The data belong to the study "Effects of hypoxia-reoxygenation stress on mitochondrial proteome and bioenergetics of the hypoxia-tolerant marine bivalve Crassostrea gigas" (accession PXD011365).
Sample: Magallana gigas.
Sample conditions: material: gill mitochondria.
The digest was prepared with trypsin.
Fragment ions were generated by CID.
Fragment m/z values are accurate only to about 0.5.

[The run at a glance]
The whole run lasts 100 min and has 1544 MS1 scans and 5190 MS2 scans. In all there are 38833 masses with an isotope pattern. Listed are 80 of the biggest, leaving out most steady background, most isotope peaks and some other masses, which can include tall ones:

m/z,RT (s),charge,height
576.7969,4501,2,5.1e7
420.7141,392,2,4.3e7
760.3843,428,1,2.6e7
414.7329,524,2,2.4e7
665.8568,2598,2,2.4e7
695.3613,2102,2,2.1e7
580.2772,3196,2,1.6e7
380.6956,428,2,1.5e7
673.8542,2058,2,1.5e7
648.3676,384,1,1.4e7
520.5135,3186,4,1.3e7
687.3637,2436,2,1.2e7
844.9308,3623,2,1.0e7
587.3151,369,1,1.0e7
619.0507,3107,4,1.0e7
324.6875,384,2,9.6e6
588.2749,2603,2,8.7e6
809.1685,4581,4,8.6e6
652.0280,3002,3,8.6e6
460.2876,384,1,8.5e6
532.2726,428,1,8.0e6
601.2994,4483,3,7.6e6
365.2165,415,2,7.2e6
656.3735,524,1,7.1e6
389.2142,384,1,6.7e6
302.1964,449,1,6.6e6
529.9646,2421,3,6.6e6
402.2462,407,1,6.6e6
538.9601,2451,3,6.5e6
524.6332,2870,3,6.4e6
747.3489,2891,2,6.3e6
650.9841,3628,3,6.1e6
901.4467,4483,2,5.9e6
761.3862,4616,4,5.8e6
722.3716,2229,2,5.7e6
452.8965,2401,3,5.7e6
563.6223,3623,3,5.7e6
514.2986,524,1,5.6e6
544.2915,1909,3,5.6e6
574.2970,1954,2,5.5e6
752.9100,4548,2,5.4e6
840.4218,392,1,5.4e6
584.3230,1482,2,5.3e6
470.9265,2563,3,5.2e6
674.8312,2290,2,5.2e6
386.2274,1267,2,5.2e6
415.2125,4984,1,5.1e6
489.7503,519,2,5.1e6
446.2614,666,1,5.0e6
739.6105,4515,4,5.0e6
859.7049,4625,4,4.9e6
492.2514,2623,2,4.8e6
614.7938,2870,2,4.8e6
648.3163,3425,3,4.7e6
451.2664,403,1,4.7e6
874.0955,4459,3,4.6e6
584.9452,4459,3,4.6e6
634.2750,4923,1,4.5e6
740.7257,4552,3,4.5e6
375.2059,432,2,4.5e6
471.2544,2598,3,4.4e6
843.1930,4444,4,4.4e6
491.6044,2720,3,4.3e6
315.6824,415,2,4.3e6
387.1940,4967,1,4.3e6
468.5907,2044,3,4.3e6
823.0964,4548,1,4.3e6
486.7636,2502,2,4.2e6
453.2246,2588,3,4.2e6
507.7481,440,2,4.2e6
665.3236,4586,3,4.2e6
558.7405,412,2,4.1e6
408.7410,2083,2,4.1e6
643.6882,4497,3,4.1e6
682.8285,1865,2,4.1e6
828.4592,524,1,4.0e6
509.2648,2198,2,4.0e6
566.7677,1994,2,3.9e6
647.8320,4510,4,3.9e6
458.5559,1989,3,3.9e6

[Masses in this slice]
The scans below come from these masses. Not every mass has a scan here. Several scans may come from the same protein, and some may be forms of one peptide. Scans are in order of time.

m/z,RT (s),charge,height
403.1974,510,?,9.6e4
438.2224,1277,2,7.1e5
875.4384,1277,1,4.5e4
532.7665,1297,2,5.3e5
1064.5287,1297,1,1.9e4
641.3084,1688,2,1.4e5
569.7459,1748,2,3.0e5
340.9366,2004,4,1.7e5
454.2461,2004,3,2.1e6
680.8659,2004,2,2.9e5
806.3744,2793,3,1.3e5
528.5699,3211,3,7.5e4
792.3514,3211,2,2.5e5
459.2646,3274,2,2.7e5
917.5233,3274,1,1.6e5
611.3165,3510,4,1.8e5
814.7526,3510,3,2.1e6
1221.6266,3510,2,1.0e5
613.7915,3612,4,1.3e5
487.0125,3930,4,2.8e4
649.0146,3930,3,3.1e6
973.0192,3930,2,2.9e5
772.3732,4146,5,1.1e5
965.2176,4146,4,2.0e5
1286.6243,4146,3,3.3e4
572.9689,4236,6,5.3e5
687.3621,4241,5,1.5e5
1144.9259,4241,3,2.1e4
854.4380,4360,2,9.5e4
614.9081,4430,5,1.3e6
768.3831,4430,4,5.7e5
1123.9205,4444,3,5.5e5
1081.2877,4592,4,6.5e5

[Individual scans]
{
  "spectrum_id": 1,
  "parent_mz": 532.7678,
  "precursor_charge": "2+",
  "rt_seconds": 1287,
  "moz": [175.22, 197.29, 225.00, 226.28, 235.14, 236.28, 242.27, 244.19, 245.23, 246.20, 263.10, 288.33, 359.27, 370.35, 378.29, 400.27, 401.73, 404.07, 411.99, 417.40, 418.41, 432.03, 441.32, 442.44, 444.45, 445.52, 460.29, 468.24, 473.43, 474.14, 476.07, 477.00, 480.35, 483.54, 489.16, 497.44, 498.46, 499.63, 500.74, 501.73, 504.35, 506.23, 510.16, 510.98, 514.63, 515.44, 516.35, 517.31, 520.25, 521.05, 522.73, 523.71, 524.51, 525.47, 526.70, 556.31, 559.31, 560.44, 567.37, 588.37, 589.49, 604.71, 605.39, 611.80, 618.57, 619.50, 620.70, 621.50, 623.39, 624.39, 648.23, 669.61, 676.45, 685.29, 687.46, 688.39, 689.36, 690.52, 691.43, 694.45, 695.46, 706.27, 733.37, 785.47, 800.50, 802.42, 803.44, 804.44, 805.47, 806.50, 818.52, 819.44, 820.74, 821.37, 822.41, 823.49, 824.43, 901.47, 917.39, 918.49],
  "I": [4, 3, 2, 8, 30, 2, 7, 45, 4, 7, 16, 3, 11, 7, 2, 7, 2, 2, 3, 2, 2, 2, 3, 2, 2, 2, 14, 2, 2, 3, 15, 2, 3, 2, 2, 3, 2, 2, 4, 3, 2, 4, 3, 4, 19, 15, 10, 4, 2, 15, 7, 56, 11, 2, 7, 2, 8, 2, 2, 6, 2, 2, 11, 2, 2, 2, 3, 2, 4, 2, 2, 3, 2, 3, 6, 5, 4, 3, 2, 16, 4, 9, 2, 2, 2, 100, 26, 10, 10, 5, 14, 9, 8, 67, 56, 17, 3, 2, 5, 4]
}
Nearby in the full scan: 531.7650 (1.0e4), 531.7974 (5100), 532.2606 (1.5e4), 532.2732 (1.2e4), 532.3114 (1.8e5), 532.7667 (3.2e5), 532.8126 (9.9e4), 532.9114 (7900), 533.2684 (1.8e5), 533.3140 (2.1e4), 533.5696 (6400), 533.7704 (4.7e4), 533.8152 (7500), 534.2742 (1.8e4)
Matches: {"YVDQVTDPK": "99%"}
From: Uncharacterized protein yfeX (CGI_10018053, K1RBF6, Magallana gigas)
Marked peaks: y2 = 244.19; y3 = 359.27; y4 = 460.29; y5 = 559.31; y6 = 687.46; y7 = 802.42; b2 = 263.10; b3 = 378.29; b4 = 506.23; b5 = 605.39; b6 = 706.27; b7 = 821.37; b8 = 918.49; b4-NH3 = 489.16; b5-NH3 = 588.37; a2 = 235.14; prec-H2O^2+ = 523.71; y5 13C = 560.44; b5-NH3 13C = 589.49; y7 13C = 803.44

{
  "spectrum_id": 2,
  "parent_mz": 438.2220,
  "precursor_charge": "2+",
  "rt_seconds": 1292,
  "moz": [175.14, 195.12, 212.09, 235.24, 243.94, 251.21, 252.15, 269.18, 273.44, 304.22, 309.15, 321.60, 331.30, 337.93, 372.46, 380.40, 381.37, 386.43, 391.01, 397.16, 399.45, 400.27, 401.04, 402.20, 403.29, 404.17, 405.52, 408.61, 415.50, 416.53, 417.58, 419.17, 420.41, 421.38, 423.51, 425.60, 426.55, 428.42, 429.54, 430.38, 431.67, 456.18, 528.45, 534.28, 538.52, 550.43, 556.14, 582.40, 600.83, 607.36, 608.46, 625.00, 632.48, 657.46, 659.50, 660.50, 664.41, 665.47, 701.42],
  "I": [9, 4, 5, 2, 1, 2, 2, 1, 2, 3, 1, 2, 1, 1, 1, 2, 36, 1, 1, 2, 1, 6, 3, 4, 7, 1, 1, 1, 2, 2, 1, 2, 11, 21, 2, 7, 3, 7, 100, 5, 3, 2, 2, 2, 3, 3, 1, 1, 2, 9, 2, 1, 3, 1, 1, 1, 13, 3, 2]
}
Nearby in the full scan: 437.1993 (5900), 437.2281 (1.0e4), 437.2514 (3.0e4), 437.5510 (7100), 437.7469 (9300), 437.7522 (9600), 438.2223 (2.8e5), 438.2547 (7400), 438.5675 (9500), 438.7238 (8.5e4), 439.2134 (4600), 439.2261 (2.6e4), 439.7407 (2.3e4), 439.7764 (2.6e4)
Matches: {"NPGGFVER": "99%"}
From: Sodium/potassium-transporting ATPase subunit alpha (CGI_10005591, K1R0L4, Magallana gigas)
Marked peaks: y1 = 175.14; y2 = 304.22; y3 = 403.29; y4 = 550.43; y5 = 607.36; y6 = 664.41; y7^2+ = 381.37; b2 = 212.09; b7 = 701.42; b2-NH3 = 195.12; b3-H2O = 251.21; prec-H2O^2+ = 429.54; y3 13C = 404.17; y5 13C = 608.46; y6 13C = 665.47

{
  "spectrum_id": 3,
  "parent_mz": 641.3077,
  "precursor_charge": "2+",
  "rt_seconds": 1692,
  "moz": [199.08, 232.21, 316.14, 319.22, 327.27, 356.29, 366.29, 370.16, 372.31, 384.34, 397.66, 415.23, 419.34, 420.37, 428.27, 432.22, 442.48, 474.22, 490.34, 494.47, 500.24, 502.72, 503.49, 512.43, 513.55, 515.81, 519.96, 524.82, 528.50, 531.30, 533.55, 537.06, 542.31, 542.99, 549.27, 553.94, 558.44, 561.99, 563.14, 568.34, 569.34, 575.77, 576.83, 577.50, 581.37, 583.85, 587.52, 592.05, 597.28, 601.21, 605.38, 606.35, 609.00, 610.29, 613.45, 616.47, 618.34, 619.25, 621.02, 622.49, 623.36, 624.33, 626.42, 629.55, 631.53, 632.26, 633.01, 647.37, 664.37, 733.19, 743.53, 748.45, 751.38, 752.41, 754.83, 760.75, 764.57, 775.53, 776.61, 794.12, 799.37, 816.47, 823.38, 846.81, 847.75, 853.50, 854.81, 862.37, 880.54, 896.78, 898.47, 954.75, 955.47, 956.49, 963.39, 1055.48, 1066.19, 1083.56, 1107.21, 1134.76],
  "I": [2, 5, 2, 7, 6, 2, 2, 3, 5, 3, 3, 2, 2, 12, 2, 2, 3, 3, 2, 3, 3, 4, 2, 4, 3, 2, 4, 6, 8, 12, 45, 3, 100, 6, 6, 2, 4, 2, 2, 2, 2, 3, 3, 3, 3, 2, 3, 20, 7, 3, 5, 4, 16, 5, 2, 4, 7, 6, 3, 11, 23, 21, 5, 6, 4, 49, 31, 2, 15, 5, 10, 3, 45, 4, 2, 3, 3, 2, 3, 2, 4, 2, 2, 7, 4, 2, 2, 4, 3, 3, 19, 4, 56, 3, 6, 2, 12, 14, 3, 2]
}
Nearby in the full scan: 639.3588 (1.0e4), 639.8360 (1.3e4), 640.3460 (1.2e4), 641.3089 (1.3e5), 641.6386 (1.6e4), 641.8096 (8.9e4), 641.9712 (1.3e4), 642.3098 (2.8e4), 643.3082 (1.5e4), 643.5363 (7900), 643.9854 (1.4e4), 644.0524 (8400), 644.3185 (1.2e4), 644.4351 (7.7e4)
Matches: {"VVQGFSDETSGR": "99%"}
From: Uncharacterized protein (A0A8W8IPT6, Magallana gigas)
Marked peaks: y2 = 232.21; y3 = 319.22; y4 = 420.37; y5 = 549.27; y6 = 664.37; y7 = 751.38; y8 = 898.47; y9 = 955.47; y10 = 1083.56; y10^2+ = 542.31; y11^2+ = 592.05; b3 = 327.27; b4 = 384.34; b5 = 531.30; b6 = 618.34; b8 = 862.37; y8-H2O = 880.54; y10-H2O^2+ = 533.55; b4-H2O = 366.29; a4 = 356.29; prec-H2O^2+ = 632.26; y7 13C = 752.41; y9 13C = 956.49

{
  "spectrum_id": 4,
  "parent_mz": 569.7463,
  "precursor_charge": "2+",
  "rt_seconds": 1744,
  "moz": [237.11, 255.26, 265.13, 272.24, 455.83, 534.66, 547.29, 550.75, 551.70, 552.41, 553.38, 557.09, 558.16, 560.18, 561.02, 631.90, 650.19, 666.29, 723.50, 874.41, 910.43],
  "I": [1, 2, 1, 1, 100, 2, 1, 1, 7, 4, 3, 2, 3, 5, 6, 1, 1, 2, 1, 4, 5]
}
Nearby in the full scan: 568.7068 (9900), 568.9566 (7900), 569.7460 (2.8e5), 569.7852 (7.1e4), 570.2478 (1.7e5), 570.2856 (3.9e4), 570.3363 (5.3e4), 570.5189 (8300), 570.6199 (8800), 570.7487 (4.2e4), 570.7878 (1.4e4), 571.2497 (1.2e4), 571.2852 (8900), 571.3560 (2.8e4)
Matches: {"EVPM(+15.99)DDNFR": "90%"}
From: Sodium/potassium-transporting ATPase subunit alpha (CGI_10005591, K1R0L4, Magallana gigas)
Marked peaks: y7 = 910.43; y7^2+ = 455.83; a5 = 560.18; prec-H2O^2+ = 561.02

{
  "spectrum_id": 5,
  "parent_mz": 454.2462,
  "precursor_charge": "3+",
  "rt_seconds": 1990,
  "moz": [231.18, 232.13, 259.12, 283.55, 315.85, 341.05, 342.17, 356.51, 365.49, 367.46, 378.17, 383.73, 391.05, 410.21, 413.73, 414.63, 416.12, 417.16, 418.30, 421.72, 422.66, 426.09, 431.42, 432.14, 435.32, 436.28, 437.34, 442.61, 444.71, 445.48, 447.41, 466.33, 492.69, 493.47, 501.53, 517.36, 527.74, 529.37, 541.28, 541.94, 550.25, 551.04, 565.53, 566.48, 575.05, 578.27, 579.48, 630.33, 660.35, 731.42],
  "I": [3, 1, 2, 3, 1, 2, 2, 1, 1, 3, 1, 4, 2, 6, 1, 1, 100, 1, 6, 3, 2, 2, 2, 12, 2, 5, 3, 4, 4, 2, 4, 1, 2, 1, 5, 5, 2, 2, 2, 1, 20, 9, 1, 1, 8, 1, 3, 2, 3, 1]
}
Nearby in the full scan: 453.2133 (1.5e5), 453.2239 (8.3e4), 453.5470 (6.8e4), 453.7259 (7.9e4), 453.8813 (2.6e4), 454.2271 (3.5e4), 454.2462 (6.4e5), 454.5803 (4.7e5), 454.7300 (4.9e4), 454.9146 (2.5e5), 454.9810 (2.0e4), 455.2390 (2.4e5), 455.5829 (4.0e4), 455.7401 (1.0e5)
Matches: {"DPFKDKLVNER": "90%"}
From: Sodium/potassium-transporting ATPase subunit alpha (CGI_10005591, K1R0L4, Magallana gigas)
Marked peaks: y3 = 418.30; y4 = 517.36; y5 = 630.33; y8^2+ = 501.53; y9^2+ = 575.05; y10^3+ = 416.12

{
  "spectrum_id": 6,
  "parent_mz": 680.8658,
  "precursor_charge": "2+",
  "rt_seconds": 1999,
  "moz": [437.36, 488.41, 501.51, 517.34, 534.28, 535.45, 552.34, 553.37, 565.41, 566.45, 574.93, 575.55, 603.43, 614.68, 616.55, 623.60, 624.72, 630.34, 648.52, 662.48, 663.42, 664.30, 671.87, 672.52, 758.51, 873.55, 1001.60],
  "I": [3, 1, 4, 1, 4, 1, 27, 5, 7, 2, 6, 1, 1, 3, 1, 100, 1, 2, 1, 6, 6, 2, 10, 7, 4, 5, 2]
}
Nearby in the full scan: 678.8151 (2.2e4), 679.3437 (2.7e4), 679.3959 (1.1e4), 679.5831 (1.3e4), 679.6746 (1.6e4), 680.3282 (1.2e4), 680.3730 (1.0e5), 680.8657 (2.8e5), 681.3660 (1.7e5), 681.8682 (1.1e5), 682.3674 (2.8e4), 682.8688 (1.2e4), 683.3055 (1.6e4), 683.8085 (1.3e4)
The same neutral mass as scan 5, in a different charge state and at about the same time. The peaks in common include that scan's y4, y5, y8^2+ and y9^2+.
Matches: {"DPFKDKLVNER": "99%"}
From: Sodium/potassium-transporting ATPase subunit alpha (CGI_10005591, K1R0L4, Magallana gigas)
Marked peaks: y4 = 517.34; y5 = 630.34; y6 = 758.51; y7 = 873.55; y7^2+ = 437.36; y8^2+ = 501.51; y9^2+ = 574.93; y10^2+ = 623.60; prec-H2O^2+ = 671.87

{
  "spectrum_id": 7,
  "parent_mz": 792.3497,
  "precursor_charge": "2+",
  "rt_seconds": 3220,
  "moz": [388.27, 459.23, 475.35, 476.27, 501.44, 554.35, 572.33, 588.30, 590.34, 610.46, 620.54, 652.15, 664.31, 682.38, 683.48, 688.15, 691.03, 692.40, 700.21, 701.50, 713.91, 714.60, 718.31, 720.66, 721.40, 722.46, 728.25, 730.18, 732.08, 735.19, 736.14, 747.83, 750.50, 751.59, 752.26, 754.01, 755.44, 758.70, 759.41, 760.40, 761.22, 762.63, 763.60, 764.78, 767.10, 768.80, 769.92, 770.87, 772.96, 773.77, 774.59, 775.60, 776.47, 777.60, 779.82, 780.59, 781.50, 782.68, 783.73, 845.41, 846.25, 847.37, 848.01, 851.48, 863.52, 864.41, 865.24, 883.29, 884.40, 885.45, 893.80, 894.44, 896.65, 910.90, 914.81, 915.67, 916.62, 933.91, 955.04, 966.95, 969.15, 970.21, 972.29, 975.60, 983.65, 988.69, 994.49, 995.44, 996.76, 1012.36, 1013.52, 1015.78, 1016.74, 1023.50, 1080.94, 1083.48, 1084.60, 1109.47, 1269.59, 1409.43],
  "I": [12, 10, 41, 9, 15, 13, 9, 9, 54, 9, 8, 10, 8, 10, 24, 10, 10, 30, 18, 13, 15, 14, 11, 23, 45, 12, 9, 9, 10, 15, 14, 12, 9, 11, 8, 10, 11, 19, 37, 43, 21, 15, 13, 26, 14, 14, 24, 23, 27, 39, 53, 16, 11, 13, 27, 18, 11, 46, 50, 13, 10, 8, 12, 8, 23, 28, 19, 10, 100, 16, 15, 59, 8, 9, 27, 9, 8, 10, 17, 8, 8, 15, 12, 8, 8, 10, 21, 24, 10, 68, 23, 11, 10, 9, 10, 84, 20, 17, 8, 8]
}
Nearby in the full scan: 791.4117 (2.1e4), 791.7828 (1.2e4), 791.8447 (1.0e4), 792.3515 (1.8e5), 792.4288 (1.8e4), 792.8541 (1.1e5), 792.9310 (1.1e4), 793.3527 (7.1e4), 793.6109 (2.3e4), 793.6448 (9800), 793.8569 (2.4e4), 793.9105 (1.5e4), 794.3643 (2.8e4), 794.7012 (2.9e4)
Matches: {"ISGGWAQYMDGNER": "99%"}
From: Filamin-B (A0A8W8IRX2, Magallana gigas)
Marked peaks: y4 = 475.35; y5 = 590.34; y6 = 721.40; y7 = 884.40; y8 = 1012.36; y9 = 1083.48; y10 = 1269.59; y12^2+ = 692.40; b5 = 501.44; b6 = 572.33; b8 = 863.52; b9 = 994.49; b10 = 1109.47; y8-NH3 = 995.44; b6-H2O = 554.35; b7-H2O = 682.38; prec-H2O^2+ = 783.73; y4 13C = 476.27; y6 13C = 722.46; y7 13C = 885.45; y8 13C = 1013.52; y9 13C = 1084.60

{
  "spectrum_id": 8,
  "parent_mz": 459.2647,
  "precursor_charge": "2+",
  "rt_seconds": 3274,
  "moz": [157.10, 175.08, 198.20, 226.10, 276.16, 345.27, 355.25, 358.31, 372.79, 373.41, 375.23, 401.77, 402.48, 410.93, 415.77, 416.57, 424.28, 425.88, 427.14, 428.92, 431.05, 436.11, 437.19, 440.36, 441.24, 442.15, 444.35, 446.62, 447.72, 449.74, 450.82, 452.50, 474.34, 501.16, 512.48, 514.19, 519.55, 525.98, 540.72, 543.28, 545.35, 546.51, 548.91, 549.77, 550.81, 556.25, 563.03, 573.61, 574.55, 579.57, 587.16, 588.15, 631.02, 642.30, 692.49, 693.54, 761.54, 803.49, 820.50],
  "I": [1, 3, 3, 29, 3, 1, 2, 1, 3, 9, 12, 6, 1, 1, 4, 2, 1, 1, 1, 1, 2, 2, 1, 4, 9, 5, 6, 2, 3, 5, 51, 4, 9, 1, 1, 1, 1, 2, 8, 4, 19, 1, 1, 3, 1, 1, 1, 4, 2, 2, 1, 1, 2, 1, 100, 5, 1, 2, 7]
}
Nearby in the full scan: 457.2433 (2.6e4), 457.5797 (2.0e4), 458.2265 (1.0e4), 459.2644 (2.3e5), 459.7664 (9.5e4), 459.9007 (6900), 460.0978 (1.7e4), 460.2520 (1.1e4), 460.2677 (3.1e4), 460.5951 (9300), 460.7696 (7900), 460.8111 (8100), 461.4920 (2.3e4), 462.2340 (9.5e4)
Matches: {"PQFAVVTR": "99%"}
From: Sodium/potassium-transporting ATPase subunit alpha (CGI_10005591, K1R0L4, Magallana gigas)
Marked peaks: y1 = 175.08; y2 = 276.16; y3 = 375.23; y4 = 474.34; y5 = 545.35; y6 = 692.49; y7 = 820.50; b2 = 226.10; b4 = 444.35; b5 = 543.28; a2 = 198.20; y5 13C = 546.51; y6 13C = 693.54

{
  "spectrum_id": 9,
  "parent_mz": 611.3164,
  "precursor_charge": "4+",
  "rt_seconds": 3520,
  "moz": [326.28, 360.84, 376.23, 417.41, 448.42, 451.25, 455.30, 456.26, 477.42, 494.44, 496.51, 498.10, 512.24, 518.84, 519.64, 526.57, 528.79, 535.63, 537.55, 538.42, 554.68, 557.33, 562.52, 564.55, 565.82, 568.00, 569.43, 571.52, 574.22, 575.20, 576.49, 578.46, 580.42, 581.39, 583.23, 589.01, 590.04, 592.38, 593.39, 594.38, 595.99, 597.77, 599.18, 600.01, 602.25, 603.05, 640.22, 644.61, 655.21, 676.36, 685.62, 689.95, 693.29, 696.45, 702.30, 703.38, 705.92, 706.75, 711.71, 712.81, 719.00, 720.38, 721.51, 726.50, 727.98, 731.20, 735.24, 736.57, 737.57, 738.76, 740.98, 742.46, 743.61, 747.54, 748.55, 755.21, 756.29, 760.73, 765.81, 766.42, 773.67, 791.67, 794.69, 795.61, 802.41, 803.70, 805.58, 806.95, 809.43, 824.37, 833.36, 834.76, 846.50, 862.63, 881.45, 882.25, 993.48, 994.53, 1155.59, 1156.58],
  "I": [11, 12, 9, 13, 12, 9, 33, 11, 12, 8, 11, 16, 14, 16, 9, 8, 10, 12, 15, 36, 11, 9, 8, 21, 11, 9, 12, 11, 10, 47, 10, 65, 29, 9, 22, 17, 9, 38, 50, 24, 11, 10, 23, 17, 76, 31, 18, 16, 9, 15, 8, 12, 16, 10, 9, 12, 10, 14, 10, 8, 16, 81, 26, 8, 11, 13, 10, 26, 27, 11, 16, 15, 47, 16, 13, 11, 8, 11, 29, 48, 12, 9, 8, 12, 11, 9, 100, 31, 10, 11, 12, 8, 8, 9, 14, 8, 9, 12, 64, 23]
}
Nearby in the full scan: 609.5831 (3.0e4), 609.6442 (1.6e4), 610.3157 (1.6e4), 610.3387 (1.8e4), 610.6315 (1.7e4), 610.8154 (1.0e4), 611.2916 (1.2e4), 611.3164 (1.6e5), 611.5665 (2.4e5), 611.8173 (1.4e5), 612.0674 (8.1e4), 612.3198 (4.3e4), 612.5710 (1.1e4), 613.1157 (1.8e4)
Matches: {"TIEDIAAERGVPVEEIQDTSAAK": "99%"}
From: Sodium/potassium-transporting ATPase subunit alpha (CGI_10005591, K1R0L4, Magallana gigas)
Marked peaks: y4 = 376.23; y5 = 477.42; y6 = 592.38; y7 = 720.38; y8 = 833.36; y11^2+ = 595.99; y12^2+ = 644.61; y21^3+ = 743.61; b11 = 1155.59; b11^2+ = 578.46; b13^2+ = 676.36; b14^2+ = 740.98; b15^2+ = 805.58; y7 13C = 721.51; b11 13C = 1156.58

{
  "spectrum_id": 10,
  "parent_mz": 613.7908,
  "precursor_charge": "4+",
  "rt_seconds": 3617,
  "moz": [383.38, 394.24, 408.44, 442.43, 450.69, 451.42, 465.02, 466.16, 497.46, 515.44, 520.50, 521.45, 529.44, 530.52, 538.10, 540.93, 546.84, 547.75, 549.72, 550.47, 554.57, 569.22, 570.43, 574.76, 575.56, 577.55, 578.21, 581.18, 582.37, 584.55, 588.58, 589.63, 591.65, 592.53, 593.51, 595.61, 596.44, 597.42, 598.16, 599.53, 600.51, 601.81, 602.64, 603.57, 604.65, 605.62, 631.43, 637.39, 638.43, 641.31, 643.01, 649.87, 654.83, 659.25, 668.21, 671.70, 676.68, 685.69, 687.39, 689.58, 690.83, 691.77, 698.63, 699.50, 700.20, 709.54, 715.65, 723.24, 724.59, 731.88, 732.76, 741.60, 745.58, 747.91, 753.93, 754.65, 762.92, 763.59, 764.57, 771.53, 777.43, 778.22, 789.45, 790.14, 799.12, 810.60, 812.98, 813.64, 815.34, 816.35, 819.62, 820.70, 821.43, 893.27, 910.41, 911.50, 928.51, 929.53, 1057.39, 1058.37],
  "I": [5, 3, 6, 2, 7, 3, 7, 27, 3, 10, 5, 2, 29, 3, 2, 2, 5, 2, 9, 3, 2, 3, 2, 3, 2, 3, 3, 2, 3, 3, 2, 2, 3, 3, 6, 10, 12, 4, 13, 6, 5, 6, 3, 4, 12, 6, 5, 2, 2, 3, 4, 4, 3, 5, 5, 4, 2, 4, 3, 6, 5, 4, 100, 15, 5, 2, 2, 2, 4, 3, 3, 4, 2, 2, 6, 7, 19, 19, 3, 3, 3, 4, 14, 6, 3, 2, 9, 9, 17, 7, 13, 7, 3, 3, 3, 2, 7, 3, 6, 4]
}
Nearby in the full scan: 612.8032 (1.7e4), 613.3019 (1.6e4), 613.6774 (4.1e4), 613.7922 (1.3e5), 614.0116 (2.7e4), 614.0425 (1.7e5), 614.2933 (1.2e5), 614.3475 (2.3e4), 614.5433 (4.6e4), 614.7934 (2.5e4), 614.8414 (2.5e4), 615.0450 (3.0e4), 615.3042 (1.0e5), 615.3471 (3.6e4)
Matches: {"M(+15.99)GDKGYFIEPTVFADVKDEM(+15.99)K": "90%"}
From: aldehyde dehydrogenase (NAD(+)) (CGI_10012671, K1QNT7, Magallana gigas)
Marked peaks: y9^2+ = 549.72; y12^2+ = 698.63; y12^3+ = 466.16; y13^2+ = 762.92; y14^2+ = 819.62; b6 = 668.21; b7 = 815.34; b8 = 928.51; b9 = 1057.39; b9^2+ = 529.44; b7 13C = 816.35; b8 13C = 929.53; b9 13C = 1058.37

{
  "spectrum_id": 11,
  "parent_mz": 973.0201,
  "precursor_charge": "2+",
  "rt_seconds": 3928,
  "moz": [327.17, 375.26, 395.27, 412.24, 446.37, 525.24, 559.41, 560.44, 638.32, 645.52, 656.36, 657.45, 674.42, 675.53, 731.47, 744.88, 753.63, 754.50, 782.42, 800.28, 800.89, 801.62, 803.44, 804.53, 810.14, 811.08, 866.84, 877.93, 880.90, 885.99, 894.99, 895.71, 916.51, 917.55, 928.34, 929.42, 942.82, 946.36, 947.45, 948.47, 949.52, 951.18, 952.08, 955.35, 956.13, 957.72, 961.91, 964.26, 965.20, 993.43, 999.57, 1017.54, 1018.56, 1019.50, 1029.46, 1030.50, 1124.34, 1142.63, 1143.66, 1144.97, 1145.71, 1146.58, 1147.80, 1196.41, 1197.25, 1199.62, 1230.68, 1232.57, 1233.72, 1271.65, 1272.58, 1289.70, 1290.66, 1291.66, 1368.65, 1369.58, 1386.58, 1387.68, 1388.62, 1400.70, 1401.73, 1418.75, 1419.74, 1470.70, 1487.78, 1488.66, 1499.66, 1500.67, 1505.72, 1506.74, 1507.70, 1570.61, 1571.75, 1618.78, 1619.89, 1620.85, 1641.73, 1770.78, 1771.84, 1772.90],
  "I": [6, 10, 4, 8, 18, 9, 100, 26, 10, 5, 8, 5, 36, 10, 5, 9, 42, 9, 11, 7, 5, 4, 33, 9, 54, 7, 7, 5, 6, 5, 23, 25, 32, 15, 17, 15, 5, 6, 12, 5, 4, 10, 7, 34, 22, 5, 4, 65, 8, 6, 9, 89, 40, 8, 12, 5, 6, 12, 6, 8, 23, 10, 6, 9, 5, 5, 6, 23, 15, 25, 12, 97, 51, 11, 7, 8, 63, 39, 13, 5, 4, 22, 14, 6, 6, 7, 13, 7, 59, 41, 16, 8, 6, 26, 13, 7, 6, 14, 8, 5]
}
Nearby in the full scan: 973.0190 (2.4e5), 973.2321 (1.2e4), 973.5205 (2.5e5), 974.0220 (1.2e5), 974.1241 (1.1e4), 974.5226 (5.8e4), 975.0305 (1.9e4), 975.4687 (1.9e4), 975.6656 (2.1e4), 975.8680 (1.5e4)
Matches: {"GVGIISEGSKTIEDIAAER": "99%"}
From: Sodium/potassium-transporting ATPase subunit alpha (CGI_10005591, K1R0L4, Magallana gigas)
Marked peaks: y3 = 375.26; y4 = 446.37; y5 = 559.41; y6 = 674.42; y7 = 803.44; y8 = 916.51; y9 = 1017.54; y10 = 1145.71; y11 = 1232.57; y12 = 1289.70; y12^2+ = 645.52; y13 = 1418.75; y14 = 1505.72; y14^2+ = 753.63; y15 = 1618.78; y15^2+ = 810.14; y17^2+ = 894.99; b4 = 327.17; b9 = 800.28; b10 = 928.34; b11 = 1029.46; b12 = 1142.63; b13 = 1271.65; b14 = 1386.58; b15 = 1499.66; b17 = 1641.73; b18 = 1770.78; y9-H2O = 999.57; y13-H2O = 1400.70; y14-H2O = 1487.78; y14-NH3 = 1488.66; b7-H2O = 638.32; b9-H2O = 782.42; b14-H2O = 1368.65; b14-NH3 = 1369.58; a5 = 412.24; prec-H2O^2+ = 964.26; y5 13C = 560.44; y6 13C = 675.53; y7 13C = 804.53; y8 13C = 917.55; y9 13C = 1018.56; b11 13C = 1030.50; b12 13C = 1143.66; y10 13C = 1146.58; y11 13C = 1233.72; b13 13C = 1272.58; y12 13C = 1290.66; b14 13C = 1387.68; y13 13C = 1419.74; b15 13C = 1500.67; y14 13C = 1506.74; y15 13C = 1619.89; b18 13C = 1771.84

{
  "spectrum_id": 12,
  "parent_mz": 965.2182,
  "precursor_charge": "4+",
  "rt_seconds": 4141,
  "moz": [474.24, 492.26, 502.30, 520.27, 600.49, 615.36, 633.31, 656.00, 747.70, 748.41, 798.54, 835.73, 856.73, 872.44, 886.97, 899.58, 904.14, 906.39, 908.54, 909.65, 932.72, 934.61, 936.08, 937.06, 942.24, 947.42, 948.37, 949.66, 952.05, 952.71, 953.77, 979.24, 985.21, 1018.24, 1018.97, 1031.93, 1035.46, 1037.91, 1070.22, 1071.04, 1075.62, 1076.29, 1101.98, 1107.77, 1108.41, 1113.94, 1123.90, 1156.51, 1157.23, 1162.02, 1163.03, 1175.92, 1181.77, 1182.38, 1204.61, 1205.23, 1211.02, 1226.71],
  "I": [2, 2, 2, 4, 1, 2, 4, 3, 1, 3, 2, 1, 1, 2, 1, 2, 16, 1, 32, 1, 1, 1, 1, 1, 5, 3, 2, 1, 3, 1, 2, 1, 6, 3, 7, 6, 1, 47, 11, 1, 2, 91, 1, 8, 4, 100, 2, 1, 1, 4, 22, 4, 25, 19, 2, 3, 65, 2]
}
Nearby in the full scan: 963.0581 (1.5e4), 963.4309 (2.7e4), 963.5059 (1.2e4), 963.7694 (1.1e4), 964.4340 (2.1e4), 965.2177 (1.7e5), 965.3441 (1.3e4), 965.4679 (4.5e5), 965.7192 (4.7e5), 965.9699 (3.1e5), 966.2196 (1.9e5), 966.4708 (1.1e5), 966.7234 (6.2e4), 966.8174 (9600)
Matches: {"DLSGFIDGTENAADEESRQNIAVDKETGGSYVITQK": "99%"}
From: Uncharacterized protein yfeX (CGI_10018053, K1RBF6, Magallana gigas)
Marked peaks: y11 = 1182.38; y12^2+ = 656.00; y21^2+ = 1162.02; y25^3+ = 904.14; y29^3+ = 1037.91; y30^3+ = 1076.29; y31^3+ = 1113.94; y32^3+ = 1163.03; y33^3+ = 1181.77; y34^3+ = 1211.02; b5 = 520.27; b6 = 633.31; b7 = 748.41; y31-H2O^3+ = 1107.77; b5-H2O = 502.30; b6-H2O = 615.36; y30-H2O^3+ or y30-NH3^3+ = 1070.22

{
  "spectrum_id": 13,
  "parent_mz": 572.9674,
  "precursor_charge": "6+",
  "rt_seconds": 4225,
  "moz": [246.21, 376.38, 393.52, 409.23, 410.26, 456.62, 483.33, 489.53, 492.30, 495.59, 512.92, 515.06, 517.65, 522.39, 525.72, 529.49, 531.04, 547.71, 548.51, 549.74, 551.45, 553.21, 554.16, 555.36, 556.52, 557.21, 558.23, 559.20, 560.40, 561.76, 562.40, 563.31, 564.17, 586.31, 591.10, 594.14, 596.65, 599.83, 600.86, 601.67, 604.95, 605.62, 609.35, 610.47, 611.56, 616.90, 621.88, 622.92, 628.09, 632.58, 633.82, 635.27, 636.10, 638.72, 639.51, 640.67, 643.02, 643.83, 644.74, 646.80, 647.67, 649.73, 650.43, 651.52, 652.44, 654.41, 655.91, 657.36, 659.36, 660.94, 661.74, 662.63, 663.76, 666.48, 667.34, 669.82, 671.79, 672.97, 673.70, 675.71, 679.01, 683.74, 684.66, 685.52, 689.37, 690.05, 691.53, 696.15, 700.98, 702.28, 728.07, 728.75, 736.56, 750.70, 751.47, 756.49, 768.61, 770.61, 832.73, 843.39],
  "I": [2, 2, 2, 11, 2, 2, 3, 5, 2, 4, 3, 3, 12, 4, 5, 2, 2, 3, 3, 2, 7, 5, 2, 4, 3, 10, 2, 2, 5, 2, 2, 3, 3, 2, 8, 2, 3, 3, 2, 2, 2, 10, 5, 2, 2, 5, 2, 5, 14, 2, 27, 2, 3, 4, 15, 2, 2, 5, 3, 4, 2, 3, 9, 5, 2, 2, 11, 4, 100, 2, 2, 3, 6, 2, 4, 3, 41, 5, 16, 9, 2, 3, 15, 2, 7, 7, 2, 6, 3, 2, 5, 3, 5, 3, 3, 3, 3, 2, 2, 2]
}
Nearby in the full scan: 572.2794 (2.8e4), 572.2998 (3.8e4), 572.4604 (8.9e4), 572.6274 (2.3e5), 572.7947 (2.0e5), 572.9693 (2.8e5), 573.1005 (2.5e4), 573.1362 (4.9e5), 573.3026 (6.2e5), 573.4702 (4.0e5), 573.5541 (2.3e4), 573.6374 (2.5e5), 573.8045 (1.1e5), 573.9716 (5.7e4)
Matches: {"AAVIHGSDLRDMTPAQIDEVLKNHSEIVFAR": "98%"}
From: Sodium/potassium-transporting ATPase subunit alpha (CGI_10005591, K1R0L4, Magallana gigas)
Marked peaks: y5 = 605.62; b12^2+ = 633.82; b13^2+ = 684.66

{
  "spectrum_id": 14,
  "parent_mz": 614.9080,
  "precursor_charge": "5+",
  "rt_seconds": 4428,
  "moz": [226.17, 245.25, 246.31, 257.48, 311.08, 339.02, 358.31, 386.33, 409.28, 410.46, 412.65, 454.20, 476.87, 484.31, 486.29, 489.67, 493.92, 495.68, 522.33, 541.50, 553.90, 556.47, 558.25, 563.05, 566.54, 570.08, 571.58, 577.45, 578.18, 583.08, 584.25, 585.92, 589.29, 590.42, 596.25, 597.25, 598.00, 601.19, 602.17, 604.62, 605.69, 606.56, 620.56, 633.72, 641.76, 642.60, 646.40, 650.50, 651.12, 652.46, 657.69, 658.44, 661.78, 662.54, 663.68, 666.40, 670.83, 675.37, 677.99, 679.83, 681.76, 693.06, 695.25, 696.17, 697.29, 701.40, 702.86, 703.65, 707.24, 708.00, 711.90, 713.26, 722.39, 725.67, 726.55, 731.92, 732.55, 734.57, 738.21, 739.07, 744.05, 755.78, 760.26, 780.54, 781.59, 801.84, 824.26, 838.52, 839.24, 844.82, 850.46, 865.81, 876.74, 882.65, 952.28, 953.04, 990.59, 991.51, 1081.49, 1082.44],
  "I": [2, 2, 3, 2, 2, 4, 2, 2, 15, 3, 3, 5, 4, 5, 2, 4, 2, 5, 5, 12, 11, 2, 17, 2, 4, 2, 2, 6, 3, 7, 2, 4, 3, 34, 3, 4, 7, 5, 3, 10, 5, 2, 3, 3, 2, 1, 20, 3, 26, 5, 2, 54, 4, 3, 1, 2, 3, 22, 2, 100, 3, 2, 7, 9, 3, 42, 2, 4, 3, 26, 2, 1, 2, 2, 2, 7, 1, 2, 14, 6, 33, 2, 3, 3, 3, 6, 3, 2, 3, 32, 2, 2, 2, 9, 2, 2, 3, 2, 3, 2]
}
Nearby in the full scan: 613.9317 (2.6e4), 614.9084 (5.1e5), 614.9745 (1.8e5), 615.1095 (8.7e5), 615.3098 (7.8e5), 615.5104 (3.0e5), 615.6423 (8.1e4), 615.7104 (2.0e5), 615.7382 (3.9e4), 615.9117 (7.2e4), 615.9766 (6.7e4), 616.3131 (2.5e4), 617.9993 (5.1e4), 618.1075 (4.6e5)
Matches: {"ENLDELKQELEMDEHKVPIEELYAR": "99%"}
From: Sodium/potassium-transporting ATPase subunit alpha (CGI_10005591, K1R0L4, Magallana gigas)
Marked peaks: y3 = 409.28; y4 = 522.33; y5 = 651.12; y8 = 990.59; y16^3+ = 658.44; y17^3+ = 701.40; y18^3+ = 744.05; b5 = 601.19; b4-H2O = 454.20; b6-H2O = 696.17; b9-H2O^2+ = 541.50; y3 13C = 410.46; b5 13C = 602.17; y8 13C = 991.51

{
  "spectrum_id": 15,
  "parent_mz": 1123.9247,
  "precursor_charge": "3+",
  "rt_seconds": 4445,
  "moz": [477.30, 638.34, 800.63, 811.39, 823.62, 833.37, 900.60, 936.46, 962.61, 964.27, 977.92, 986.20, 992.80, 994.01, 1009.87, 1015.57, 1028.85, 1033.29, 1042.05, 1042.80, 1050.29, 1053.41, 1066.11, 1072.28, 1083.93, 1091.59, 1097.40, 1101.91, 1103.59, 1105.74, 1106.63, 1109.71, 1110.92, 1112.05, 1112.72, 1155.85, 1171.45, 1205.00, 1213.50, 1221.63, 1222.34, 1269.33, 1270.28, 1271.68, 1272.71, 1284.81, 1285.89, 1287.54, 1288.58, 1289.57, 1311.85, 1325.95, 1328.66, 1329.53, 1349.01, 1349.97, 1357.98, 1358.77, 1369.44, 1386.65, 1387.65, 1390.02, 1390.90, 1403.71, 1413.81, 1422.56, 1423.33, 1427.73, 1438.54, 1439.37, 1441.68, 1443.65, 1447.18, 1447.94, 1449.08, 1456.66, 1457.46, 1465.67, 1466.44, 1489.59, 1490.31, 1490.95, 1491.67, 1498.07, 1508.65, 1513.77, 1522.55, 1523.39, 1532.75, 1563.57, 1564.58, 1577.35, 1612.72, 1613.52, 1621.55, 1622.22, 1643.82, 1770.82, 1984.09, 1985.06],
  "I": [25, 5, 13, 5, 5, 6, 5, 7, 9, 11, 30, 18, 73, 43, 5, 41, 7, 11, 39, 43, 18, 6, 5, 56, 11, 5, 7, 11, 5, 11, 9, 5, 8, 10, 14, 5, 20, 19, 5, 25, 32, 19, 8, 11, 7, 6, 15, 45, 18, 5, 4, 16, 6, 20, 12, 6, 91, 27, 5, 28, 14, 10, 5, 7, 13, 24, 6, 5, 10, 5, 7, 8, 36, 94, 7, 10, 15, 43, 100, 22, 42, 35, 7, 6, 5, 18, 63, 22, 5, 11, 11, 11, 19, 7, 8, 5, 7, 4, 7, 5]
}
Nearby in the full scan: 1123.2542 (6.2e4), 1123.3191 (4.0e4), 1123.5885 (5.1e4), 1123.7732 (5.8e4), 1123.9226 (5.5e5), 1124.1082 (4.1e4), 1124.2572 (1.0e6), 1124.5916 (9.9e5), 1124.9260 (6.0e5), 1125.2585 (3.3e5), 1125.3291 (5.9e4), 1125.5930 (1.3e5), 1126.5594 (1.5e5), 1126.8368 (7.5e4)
Relative to scan 9, this peptide measures about 927.52 Da heavier. The peaks in common include that scan's y5 and y8. Shifted by that mass, divided by the ion's charge: that scan's b11^2+ to 1042.05 (b21^2+ here), b14^2+ to 1205.00 (b24^2+ here), b15^2+ to 1269.33 (b25^2+ here).
Matches: {"GVGIISEGSKTIEDIAAERGVPVEEIQDTSAAK": "99%"}
From: Sodium/potassium-transporting ATPase subunit alpha (CGI_10005591, K1R0L4, Magallana gigas)
Marked peaks: y5 = 477.30; y8 = 833.37; y9 = 962.61; y10 = 1091.59; y12 = 1287.54; y14 = 1443.65; y20^2+ = 1050.29; y22^2+ = 1171.45; y23^2+ = 1221.63; y24^2+ = 1285.89; y25^2+ = 1329.53; y26^2+ = 1357.98; y27^2+ = 1422.56; y28^2+ = 1465.67; y29^2+ = 1522.55; y29^3+ = 1015.57; y31^3+ = 1072.28; b13 = 1271.68; b18 = 1770.82; b19^2+ = 964.27; b21^2+ = 1042.05; b24^2+ = 1205.00; b25^2+ = 1269.33; b26^2+ = 1325.95; b27^2+ = 1390.02; b28^2+ = 1447.18; b32^2+ = 1612.72; y21-H2O^2+ = 1105.74; y28-H2O^2+ = 1456.66; b7-H2O = 638.34; b21-H2O^2+ = 1033.29; y15^2+ or b9 = 800.63; y19^2+ or b20^2+ = 992.80; y13 or b14 = 1386.65; b28-H2O^2+ or b28-NH3^2+ = 1438.54; b13 13C = 1272.71; y12 13C = 1288.58

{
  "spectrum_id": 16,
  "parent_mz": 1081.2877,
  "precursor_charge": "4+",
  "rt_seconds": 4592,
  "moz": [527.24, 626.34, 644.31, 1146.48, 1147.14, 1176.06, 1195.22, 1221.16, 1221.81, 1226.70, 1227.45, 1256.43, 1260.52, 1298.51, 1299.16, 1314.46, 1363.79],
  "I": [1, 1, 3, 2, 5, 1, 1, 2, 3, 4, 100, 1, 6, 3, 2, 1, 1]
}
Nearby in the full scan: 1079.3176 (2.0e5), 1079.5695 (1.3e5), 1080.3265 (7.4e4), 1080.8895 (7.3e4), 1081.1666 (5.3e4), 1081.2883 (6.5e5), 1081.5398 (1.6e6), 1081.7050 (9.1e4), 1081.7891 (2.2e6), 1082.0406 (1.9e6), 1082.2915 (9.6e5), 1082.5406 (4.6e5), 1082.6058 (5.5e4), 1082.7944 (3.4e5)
Matches: {"WSGVDVPGSPFQINIVDTQQELEQVLHDASFAQSSVTHR": "60%"}
From: Filamin-B (A0A8W8IRX2, Magallana gigas), if the peptide is right
Marked peaks: y35^3+ = 1298.51; b6 = 644.31

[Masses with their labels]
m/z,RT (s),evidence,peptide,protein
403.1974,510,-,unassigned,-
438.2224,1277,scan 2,NPGGFVER,Sodium/potassium-transporting ATPase subunit alpha (K1R0L4)
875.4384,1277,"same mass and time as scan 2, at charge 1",NPGGFVER,Sodium/potassium-transporting ATPase subunit alpha (K1R0L4)
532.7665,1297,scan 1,YVDQVTDPK,Uncharacterized protein yfeX (K1RBF6)
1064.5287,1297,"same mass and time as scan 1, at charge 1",YVDQVTDPK,Uncharacterized protein yfeX (K1RBF6)
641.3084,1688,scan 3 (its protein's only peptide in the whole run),VVQGFSDETSGR,Uncharacterized protein (A0A8W8IPT6) (rests on one peptide)
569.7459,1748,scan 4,EVPM(+15.99)DDNFR,Sodium/potassium-transporting ATPase subunit alpha (K1R0L4)
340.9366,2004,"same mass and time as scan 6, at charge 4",DPFKDKLVNER,Sodium/potassium-transporting ATPase subunit alpha (K1R0L4)
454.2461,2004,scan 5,DPFKDKLVNER,Sodium/potassium-transporting ATPase subunit alpha (K1R0L4)
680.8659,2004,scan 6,DPFKDKLVNER,Sodium/potassium-transporting ATPase subunit alpha (K1R0L4)
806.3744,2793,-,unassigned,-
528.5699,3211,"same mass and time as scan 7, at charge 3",ISGGWAQYMDGNER,Filamin-B (A0A8W8IRX2)
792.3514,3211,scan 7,ISGGWAQYMDGNER,Filamin-B (A0A8W8IRX2)
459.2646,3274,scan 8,PQFAVVTR,Sodium/potassium-transporting ATPase subunit alpha (K1R0L4)
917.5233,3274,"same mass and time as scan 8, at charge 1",PQFAVVTR,Sodium/potassium-transporting ATPase subunit alpha (K1R0L4)
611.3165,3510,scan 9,TIEDIAAERGVPVEEIQDTSAAK,Sodium/potassium-transporting ATPase subunit alpha (K1R0L4)
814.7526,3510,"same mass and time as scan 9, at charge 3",TIEDIAAERGVPVEEIQDTSAAK,Sodium/potassium-transporting ATPase subunit alpha (K1R0L4)
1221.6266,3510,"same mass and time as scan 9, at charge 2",TIEDIAAERGVPVEEIQDTSAAK,Sodium/potassium-transporting ATPase subunit alpha (K1R0L4)
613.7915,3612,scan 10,M(+15.99)GDKGYFIEPTVFADVKDEM(+15.99)K,aldehyde dehydrogenase (NAD(+)) (K1QNT7)
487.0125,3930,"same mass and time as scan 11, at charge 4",GVGIISEGSKTIEDIAAER,Sodium/potassium-transporting ATPase subunit alpha (K1R0L4)
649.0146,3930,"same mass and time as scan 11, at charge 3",GVGIISEGSKTIEDIAAER,Sodium/potassium-transporting ATPase subunit alpha (K1R0L4)
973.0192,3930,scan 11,GVGIISEGSKTIEDIAAER,Sodium/potassium-transporting ATPase subunit alpha (K1R0L4)
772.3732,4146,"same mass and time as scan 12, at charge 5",DLSGFIDGTENAADEESRQNIAVDKETGGSYVITQK,Uncharacterized protein yfeX (K1RBF6)
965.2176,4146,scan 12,DLSGFIDGTENAADEESRQNIAVDKETGGSYVITQK,Uncharacterized protein yfeX (K1RBF6)
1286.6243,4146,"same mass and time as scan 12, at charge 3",DLSGFIDGTENAADEESRQNIAVDKETGGSYVITQK,Uncharacterized protein yfeX (K1RBF6)
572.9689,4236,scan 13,AAVIHGSDLRDMTPAQIDEVLKNHSEIVFAR,Sodium/potassium-transporting ATPase subunit alpha (K1R0L4)
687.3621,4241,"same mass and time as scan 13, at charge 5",AAVIHGSDLRDMTPAQIDEVLKNHSEIVFAR,Sodium/potassium-transporting ATPase subunit alpha (K1R0L4)
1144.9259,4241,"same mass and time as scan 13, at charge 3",AAVIHGSDLRDMTPAQIDEVLKNHSEIVFAR,Sodium/potassium-transporting ATPase subunit alpha (K1R0L4)
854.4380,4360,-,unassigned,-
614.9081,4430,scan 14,ENLDELKQELEMDEHKVPIEELYAR,Sodium/potassium-transporting ATPase subunit alpha (K1R0L4)
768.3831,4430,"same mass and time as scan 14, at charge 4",ENLDELKQELEMDEHKVPIEELYAR,Sodium/potassium-transporting ATPase subunit alpha (K1R0L4)
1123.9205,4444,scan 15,GVGIISEGSKTIEDIAAERGVPVEEIQDTSAAK,Sodium/potassium-transporting ATPase subunit alpha (K1R0L4)
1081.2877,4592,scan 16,WSGVDVPGSPFQINIVDTQQELEQVLHDASFAQSSVTHR (uncertain),"Filamin-B (A0A8W8IRX2), if the peptide is right"

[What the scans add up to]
- Scans 1 and 12: 2 peptides of Uncharacterized protein yfeX (CGI_10018053, K1RBF6, Magallana gigas). These scans cover residues 59-67 and 160-195 of its 354 residues.
- Scans 2, 4, 5, 6, 8, 9, 11, 13, 14 and 15: 9 peptides of Sodium/potassium-transporting ATPase subunit alpha (CGI_10005591, K1R0L4, Magallana gigas). These scans cover residues 74-98, 210-217, 553-561, 656-719, 865-875 and 1039-1046 of its 1050 residues.